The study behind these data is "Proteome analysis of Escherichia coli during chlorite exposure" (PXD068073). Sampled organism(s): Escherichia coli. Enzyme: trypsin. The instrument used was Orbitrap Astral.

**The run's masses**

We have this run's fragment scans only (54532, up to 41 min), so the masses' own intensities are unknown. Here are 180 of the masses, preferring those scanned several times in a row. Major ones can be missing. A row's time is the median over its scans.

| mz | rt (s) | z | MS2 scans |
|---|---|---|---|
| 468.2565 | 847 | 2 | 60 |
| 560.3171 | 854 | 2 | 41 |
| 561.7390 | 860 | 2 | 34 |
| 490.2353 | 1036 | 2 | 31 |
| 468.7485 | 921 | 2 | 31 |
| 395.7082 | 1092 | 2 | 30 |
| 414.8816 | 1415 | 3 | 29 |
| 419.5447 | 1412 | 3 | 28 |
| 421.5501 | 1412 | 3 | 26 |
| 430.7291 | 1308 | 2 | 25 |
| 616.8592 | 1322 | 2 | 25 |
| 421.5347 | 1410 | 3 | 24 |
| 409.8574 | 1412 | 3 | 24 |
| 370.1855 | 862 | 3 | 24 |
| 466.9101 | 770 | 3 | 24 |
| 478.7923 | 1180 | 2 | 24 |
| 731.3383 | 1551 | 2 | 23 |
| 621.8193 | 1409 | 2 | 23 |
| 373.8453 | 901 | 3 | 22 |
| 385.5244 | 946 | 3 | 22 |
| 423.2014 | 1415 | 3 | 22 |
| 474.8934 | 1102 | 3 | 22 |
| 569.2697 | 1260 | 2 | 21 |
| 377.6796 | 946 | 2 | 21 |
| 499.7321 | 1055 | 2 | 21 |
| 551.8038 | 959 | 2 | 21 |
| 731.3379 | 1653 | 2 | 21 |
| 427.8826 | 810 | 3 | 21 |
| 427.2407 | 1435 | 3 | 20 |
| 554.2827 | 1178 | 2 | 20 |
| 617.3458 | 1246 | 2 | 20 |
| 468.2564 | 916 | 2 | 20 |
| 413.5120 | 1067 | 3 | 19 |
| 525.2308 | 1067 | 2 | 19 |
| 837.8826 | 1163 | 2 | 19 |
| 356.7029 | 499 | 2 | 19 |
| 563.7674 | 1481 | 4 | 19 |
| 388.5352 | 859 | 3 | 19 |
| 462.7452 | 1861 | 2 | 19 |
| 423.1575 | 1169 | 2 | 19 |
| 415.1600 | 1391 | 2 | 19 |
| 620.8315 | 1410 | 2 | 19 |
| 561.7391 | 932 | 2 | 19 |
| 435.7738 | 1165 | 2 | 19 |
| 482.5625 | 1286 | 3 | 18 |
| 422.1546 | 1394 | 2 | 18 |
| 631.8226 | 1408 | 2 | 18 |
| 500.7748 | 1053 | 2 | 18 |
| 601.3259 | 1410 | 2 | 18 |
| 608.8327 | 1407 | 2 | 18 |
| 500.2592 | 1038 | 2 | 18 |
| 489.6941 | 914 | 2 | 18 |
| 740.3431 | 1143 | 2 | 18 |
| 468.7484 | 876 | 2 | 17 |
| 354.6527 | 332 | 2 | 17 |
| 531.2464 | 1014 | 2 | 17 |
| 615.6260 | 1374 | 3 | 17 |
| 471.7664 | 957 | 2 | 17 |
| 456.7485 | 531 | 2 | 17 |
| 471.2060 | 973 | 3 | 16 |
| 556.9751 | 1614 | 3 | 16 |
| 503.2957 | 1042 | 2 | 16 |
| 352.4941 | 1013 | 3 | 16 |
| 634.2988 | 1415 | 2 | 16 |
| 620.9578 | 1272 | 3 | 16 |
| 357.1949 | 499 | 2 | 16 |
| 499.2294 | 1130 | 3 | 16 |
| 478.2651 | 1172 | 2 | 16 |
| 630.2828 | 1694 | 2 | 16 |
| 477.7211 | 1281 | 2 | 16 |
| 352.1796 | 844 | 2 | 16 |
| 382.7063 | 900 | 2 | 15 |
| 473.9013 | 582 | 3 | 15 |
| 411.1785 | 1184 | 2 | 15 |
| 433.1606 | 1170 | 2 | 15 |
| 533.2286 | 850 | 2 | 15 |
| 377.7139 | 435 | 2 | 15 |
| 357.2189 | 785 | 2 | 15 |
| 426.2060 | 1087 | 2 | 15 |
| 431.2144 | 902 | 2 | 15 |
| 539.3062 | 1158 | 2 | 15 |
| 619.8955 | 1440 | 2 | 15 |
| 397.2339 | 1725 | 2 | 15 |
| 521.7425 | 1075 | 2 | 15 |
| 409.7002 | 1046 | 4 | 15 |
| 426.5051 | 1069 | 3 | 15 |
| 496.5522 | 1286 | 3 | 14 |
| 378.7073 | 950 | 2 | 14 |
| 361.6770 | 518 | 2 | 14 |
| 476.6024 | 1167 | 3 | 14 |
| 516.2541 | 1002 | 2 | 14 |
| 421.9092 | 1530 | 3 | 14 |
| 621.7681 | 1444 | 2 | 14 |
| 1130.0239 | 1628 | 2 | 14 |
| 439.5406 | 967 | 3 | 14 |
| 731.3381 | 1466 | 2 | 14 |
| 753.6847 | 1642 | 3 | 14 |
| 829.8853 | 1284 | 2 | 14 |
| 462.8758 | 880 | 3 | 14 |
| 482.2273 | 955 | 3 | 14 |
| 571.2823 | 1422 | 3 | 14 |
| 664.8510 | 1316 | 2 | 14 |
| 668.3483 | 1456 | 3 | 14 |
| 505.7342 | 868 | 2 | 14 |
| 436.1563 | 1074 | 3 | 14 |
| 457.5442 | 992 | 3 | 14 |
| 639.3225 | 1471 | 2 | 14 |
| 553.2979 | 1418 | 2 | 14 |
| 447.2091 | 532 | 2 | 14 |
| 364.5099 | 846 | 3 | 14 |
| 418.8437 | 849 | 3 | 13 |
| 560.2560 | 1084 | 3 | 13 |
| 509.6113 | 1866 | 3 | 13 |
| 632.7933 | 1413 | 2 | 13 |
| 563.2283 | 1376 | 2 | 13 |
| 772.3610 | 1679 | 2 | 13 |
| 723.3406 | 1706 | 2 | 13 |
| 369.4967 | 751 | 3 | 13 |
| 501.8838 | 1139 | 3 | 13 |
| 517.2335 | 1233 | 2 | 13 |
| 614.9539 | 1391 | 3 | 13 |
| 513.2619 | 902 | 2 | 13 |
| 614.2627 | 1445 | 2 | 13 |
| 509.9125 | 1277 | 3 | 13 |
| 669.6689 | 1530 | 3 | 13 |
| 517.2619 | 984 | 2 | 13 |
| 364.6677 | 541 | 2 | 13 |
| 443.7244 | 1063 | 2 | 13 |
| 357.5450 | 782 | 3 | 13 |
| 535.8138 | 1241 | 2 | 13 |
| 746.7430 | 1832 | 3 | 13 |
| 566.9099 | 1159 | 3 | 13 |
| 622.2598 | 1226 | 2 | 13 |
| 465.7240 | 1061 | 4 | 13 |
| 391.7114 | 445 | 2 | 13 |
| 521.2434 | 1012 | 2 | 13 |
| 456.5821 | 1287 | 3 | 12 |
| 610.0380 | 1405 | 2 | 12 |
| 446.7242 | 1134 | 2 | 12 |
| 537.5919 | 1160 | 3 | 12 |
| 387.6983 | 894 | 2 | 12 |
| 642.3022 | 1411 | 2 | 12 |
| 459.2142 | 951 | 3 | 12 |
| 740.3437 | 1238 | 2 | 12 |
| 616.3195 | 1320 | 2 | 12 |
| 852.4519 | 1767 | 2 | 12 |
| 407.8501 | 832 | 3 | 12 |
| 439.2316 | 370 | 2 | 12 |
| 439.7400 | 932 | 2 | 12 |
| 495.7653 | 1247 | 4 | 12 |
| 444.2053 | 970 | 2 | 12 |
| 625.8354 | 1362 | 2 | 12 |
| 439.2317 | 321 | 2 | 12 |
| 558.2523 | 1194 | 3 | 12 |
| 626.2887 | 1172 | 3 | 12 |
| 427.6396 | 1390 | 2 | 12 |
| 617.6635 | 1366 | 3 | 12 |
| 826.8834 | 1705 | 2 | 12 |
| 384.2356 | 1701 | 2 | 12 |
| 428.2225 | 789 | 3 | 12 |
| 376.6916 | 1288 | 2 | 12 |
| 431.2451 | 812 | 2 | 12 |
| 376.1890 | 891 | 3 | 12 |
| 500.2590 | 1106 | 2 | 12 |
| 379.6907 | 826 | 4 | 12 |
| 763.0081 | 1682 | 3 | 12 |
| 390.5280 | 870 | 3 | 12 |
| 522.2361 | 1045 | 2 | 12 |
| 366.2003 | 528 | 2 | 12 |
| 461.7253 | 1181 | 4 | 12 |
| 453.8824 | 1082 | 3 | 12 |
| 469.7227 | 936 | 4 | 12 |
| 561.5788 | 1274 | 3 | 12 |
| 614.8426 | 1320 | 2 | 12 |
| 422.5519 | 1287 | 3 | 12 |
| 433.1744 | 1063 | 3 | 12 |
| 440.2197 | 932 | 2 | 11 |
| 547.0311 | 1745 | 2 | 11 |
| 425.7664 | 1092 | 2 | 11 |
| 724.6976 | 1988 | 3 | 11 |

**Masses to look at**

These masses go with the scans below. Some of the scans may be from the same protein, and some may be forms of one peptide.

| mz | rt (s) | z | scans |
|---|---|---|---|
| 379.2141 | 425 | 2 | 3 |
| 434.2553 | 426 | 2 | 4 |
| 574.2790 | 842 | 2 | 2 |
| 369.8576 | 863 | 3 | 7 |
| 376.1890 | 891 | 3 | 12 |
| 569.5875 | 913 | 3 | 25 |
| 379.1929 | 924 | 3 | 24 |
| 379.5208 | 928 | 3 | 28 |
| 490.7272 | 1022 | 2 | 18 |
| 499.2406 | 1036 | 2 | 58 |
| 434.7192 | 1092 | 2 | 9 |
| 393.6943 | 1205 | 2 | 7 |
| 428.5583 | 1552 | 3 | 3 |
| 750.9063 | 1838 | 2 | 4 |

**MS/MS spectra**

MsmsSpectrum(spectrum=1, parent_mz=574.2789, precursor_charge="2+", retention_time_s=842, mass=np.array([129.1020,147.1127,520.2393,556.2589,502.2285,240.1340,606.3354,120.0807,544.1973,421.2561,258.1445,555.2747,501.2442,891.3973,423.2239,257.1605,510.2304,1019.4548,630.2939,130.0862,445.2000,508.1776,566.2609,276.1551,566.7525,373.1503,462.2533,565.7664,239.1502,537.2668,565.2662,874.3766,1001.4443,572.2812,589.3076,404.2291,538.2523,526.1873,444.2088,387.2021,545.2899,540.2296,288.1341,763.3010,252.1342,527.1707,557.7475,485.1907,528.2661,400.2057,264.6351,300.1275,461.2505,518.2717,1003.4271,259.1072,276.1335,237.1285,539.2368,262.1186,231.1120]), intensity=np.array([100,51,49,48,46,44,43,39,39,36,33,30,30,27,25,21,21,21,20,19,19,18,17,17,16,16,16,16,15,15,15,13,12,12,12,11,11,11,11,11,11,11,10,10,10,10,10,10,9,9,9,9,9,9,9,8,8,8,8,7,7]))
Assigned peaks: no ion series assigned
Leading candidate: no reliable match

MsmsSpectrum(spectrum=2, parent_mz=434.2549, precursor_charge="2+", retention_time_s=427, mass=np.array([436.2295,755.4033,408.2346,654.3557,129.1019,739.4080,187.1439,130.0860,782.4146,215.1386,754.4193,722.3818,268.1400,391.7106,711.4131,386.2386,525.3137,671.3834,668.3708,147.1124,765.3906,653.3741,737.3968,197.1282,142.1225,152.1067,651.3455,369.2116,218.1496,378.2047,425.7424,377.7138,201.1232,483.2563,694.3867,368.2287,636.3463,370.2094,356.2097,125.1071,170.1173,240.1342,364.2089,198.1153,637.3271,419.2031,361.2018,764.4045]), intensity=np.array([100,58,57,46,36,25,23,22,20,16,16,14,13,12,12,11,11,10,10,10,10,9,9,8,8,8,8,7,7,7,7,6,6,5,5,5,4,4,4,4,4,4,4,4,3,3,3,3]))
Assigned peaks: no ion series assigned
Leading candidate: no peptide assigned

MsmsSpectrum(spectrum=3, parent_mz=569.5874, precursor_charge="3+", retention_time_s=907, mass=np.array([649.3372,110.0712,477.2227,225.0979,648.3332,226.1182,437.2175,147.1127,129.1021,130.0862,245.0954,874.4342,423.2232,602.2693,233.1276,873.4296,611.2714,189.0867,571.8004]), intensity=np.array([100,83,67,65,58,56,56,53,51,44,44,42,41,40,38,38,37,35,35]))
Assigned peaks: no ion series assigned
Leading candidate: not identified

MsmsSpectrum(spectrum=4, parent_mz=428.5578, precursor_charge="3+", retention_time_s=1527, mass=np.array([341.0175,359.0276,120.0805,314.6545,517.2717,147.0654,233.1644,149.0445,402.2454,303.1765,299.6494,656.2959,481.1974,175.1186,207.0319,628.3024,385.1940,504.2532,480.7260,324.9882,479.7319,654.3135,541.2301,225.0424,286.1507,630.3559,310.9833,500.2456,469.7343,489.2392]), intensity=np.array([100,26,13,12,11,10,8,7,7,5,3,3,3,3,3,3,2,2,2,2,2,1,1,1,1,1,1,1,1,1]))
Assigned peaks: 175.1186 = y_1; 517.2717 = y_4; 630.3559 = y_5; 654.3135 = b_7; 500.2456 = y_4-NH3
Leading candidate: [-17.0265]-QLASSPSIIDNR - 0.85 / other - 0.15

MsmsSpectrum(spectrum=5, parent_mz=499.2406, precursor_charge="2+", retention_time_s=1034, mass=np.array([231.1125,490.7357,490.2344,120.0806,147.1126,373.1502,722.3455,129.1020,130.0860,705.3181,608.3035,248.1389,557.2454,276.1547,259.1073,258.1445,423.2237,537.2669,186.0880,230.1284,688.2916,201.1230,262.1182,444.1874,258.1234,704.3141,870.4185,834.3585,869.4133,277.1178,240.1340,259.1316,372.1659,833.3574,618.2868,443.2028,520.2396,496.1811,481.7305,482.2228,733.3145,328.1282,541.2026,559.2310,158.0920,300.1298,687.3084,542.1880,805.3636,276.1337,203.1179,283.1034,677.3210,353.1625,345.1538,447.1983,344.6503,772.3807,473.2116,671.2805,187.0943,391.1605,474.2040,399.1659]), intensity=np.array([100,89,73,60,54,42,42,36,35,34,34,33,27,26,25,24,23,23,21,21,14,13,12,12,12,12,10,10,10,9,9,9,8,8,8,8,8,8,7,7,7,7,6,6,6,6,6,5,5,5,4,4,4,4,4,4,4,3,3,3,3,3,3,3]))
Assigned peaks: 147.1126 = y_1; 276.1547 = y_2; 423.2237 = y_3; 537.2669 = y_4; 608.3035 = y_5; 722.3455 = y_6; 869.4133 = y_7; 276.1337 = b_2; 129.1020 = y_1-H2O; 130.0860 = y_1-NH3; 258.1445 = y_2-H2O; 259.1316 = y_2-NH3; 520.2396 = y_4-NH3; 705.3181 = y_6-NH3; 353.1625 = y_6-NH3^2+; 258.1234 = b_2-H2O; 259.1073 = b_2-NH3; 372.1659 = b_3-H2O; 373.1502 = b_3-NH3; 443.2028 = b_4-H2O; 444.1874 = b_4-NH3; 557.2454 = b_5-H2O; 704.3141 = b_6-H2O; 833.3574 = b_7-H2O; 248.1389 = a_2; 490.2344 = p-H2O^2+; 158.0920 = internal NA-CO; 186.0880 = internal NA; 262.1182 = internal FN; 277.1178 = internal FE; 300.1298 = internal NAN; 391.1605 = internal NFE; 447.1983 = internal FNAN; 120.0806 = imm(F); 490.7357 = p-H2O^2+ M+1; 870.4185 = y_7 M+1
Leading candidate: QFNANFEK - 0.99

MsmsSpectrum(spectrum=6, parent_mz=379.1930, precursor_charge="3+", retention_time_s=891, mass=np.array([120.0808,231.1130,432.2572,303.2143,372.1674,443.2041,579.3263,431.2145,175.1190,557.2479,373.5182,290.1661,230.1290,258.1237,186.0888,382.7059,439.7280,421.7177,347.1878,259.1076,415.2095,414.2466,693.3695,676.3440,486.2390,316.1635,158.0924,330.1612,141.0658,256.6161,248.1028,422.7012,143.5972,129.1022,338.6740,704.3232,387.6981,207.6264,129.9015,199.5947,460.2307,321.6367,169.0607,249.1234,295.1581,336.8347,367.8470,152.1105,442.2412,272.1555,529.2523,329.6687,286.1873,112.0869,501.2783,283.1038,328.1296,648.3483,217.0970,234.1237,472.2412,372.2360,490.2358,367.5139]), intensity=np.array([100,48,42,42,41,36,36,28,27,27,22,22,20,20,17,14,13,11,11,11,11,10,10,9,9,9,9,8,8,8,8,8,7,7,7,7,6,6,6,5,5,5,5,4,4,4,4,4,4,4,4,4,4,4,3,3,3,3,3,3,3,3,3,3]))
Assigned peaks: no ion series assigned
Leading candidate: none found

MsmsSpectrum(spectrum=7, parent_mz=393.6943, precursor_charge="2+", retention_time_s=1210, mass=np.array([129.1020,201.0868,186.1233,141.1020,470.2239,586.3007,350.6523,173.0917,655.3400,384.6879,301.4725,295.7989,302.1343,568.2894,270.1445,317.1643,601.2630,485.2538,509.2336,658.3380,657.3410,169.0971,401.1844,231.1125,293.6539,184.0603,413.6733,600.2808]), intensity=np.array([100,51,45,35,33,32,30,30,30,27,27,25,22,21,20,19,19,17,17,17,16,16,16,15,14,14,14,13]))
Assigned peaks: 201.0868 = y_2; 302.1343 = y_3; 470.2239 = y_5; 601.2630 = y_6; 186.1233 = b_2; 317.1643 = b_3; 485.2538 = b_5; 586.3007 = b_6; 293.6539 = b_6^2+; 657.3410 = b_7; 169.0971 = b_2-NH3; 568.2894 = b_6-H2O; 384.6879 = p-H2O^2+; 173.0917 = internal AT; 270.1445 = internal PAT; 401.1844 = internal MPAT
Leading candidate: GKMPATAE[-18.0106] - 0.90

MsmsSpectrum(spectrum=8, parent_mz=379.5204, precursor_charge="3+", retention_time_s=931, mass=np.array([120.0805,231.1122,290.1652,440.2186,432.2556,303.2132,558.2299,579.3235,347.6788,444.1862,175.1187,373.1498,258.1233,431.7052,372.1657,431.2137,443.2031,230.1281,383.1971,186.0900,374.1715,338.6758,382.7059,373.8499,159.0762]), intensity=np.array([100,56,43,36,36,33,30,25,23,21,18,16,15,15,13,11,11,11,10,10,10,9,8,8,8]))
Assigned peaks: 175.1187 = y_1; 303.2132 = y_2; 432.2556 = y_3; 579.3235 = y_4; 290.1652 = y_4^2+; 382.7059 = y_6^2+; 373.1498 = b_3; 444.1862 = b_4; 558.2299 = b_5; 338.6758 = y_5-NH3^2+; 431.2137 = y_7-NH3^2+; 231.1122 = a_2; 120.0805 = imm(F)
Leading candidate: [-17.0265]-QFNANFEKR - 0.99

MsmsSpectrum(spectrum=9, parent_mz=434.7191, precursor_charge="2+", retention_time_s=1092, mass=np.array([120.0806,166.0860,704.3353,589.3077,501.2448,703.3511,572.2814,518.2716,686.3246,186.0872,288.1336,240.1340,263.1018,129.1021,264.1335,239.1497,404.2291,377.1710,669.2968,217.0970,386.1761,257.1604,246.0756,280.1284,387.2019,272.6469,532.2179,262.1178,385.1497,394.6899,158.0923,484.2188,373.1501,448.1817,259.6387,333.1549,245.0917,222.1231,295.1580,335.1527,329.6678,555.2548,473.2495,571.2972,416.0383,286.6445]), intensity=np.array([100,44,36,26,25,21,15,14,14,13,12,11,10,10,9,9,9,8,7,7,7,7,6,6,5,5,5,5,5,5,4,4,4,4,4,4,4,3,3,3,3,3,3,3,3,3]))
Assigned peaks: 166.0860 = y_1; 280.1284 = y_2; 257.1604 = b_2; 404.2291 = b_3; 518.2716 = b_4; 259.6387 = b_4^2+; 589.3077 = b_5; 295.1580 = b_5^2+; 703.3511 = b_6; 262.1178 = y_2-H2O; 263.1018 = y_2-NH3; 333.1549 = y_3-H2O; 448.1817 = y_4-NH3; 239.1497 = b_2-H2O; 240.1340 = b_2-NH3; 387.2019 = b_3-NH3; 501.2448 = b_4-NH3; 571.2972 = b_5-H2O; 572.2814 = b_5-NH3; 286.6445 = b_5-NH3^2+; 686.3246 = b_6-NH3; 158.0923 = internal NA-CO; 186.0872 = internal NA; 120.0806 = imm(F)
Leading candidate: KQFNANF - 0.98

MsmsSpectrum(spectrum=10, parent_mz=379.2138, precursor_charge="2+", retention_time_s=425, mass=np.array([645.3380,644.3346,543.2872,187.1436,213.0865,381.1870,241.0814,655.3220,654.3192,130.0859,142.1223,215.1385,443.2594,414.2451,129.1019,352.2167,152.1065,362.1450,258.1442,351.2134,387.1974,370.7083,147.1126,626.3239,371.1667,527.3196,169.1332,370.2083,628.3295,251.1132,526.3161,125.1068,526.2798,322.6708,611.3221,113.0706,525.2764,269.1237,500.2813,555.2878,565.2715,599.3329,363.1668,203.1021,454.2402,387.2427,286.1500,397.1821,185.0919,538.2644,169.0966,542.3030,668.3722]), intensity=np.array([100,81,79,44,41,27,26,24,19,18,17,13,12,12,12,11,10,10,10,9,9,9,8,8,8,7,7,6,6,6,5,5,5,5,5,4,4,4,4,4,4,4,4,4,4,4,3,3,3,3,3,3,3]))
Assigned peaks: 258.1442 = y_3; 414.2451 = y_4; 543.2872 = y_5; 644.3346 = y_6; 322.6708 = y_6^2+; 215.1385 = b_2; 500.2813 = b_4; 668.3722 = b_6; 525.2764 = y_5-H2O; 626.3239 = y_6-H2O; 187.1436 = a_2; 370.2083 = p-H2O^2+; 387.1974 = internal TER; 454.2402 = internal ERPA
Leading candidate: LTERPAA - 0.98

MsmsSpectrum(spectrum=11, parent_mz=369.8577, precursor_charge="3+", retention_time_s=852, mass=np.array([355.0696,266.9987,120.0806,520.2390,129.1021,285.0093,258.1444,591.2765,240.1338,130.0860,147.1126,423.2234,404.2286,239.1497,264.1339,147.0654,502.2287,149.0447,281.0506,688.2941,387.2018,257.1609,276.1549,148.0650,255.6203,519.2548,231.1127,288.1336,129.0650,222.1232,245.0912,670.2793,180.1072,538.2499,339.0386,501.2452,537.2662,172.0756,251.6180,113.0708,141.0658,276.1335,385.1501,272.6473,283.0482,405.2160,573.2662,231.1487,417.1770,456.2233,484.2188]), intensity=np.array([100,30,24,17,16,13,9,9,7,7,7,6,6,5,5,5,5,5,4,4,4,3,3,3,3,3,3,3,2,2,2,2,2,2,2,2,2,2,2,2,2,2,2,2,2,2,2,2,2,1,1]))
Assigned peaks: no ion series assigned
Leading candidate: no peptide assigned

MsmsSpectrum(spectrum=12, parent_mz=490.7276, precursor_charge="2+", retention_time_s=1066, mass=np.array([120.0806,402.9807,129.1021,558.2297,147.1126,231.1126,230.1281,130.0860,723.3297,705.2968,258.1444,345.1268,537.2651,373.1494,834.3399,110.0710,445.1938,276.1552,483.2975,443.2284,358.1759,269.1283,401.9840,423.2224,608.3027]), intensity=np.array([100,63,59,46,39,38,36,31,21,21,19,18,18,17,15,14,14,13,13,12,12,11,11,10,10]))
Against scan 5, this peptide measures about 17.03 Da lighter. Recurring here: scan 5's y_1, y_2, y_3, y_4 and y_5.
Assigned peaks: 147.1126 = y_1; 276.1552 = y_2; 423.2224 = y_3; 537.2651 = y_4; 608.3027 = y_5; 373.1494 = b_3; 558.2297 = b_5; 705.2968 = b_6; 834.3399 = b_7; 129.1021 = y_1-H2O; 130.0860 = y_1-NH3; 258.1444 = y_2-H2O; 231.1126 = a_2; 120.0806 = imm(F)
Leading candidate: [-17.0265]-QFNANFEK - 0.99

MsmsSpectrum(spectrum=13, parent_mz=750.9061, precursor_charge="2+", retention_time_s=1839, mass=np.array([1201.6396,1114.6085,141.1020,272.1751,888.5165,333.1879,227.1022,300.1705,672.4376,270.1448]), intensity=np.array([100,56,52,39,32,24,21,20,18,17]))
Assigned peaks: 333.1879 = y_3; 672.4376 = y_6; 888.5165 = y_8; 1114.6085 = y_10; 1201.6396 = y_11; 300.1705 = b_2; 272.1751 = a_2; 227.1022 = internal PE
Leading candidate: IWSPETDLLLASR - 0.90

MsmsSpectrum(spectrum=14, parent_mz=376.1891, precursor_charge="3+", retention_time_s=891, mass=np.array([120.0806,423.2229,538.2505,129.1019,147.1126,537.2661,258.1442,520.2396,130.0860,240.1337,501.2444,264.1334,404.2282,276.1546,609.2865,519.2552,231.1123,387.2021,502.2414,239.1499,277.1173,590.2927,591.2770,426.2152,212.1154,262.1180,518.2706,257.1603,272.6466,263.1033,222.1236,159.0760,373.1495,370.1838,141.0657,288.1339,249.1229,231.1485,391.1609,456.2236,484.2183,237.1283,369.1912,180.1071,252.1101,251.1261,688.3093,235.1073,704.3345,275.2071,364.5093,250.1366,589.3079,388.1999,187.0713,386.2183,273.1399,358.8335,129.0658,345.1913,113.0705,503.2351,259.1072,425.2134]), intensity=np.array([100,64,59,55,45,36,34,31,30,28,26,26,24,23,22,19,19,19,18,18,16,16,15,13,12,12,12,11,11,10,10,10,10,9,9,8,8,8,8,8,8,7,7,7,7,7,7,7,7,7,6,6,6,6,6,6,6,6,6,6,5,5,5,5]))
Against scan 5, this peptide measures about 129.08 Da heavier. Shared peaks include scan 5's y_1, y_2 and y_3.
Assigned peaks: 147.1126 = y_1; 276.1546 = y_2; 423.2229 = y_3; 212.1154 = y_3^2+; 538.2505 = y_4; 609.2865 = y_5; 257.1603 = b_2; 404.2282 = b_3; 518.2706 = b_4; 589.3079 = b_5; 704.3345 = b_6; 129.1019 = y_1-H2O; 130.0860 = y_1-NH3; 258.1442 = y_2-H2O; 520.2396 = y_4-H2O; 591.2770 = y_5-H2O; 239.1499 = b_2-H2O; 240.1337 = b_2-NH3; 120.0806 = b_2-H2O^2+; 386.2183 = b_3-H2O; 387.2021 = b_3-NH3; 501.2444 = b_4-NH3; 251.1261 = b_4-NH3^2+; 370.1838 = p-H2O^3+; 159.0760 = internal AN[+0.9840]-CO; 187.0713 = internal AN[+0.9840]; 235.1073 = internal N[+0.9840]F-CO; 249.1229 = internal FE-CO; 259.1072 = internal FE-H2O; 262.1180 = internal FN; 263.1033 = internal N[+0.9840]F; 277.1173 = internal FE
Leading candidate: KQFNAN[+0.9840]FEK - 0.85 / other - 0.15

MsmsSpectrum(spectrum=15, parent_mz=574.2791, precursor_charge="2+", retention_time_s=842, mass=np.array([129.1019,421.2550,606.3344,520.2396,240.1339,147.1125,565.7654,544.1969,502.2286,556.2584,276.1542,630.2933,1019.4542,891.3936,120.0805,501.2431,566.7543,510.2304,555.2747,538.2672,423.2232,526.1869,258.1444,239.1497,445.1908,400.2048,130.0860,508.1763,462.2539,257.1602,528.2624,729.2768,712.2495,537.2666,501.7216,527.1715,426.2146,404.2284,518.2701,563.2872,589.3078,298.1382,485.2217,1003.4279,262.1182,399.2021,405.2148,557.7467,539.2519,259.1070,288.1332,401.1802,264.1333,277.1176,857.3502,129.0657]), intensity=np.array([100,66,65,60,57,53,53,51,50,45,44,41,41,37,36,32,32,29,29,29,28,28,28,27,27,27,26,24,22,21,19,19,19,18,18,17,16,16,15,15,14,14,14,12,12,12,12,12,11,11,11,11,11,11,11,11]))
Against scan 14, the neutral mass is about 21.00 Da heavier. Shared peaks include that scan's b_2, b_3, b_4, b_5 and y_1.
Assigned peaks: 147.1125 = y_1; 298.1382 = y_2; 891.3936 = y_7; 1019.4542 = y_8; 510.2304 = y_8^2+; 257.1602 = b_2; 404.2284 = b_3; 518.2701 = b_4; 589.3078 = b_5; 129.1019 = y_1-H2O; 130.0860 = y_1-NH3; 501.7216 = y_8-NH3^2+; 239.1497 = b_2-H2O; 240.1339 = b_2-NH3; 501.2431 = b_4-NH3; 565.7654 = p-NH3^2+; 120.0805 = imm(F)
Leading candidate: KQFNANFEK + a sodium ion in place of a proton (+21.982 Da) (site open) - 0.90

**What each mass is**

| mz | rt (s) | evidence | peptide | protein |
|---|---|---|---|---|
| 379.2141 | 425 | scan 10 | LTERPAA | spy |
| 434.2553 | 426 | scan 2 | unknown | - |
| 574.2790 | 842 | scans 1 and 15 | KQFNANFEK + a sodium ion in place of a proton (+21.982 Da) (site open) | spy |
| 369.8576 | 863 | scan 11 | unknown | - |
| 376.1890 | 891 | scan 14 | KQFNAN[+0.9840]FEK | spy |
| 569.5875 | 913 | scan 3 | unknown | - |
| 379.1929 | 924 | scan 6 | unknown | - |
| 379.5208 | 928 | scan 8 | [-17.0265]-QFNANFEKR | spy |
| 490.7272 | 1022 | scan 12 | [-17.0265]-QFNANFEK | spy |
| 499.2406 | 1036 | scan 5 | QFNANFEK | spy |
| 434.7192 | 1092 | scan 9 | KQFNANF | spy |
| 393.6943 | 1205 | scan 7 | GKMPATAE[-18.0106] | spy |
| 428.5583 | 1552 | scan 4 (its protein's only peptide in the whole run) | [-17.0265]-QLASSPSIIDNR | yciW (rests on one peptide) |
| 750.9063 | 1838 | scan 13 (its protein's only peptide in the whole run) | IWSPETDLLLASR | glgA (rests on one peptide) |

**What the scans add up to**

- Scans 5, 7, 8, 9, 10, 12, 14 and 15: 6 peptides of Periplasmic chaperone Spy (spy, P77754). These scans cover residues 136-152 and 154-161 of its 161 residues.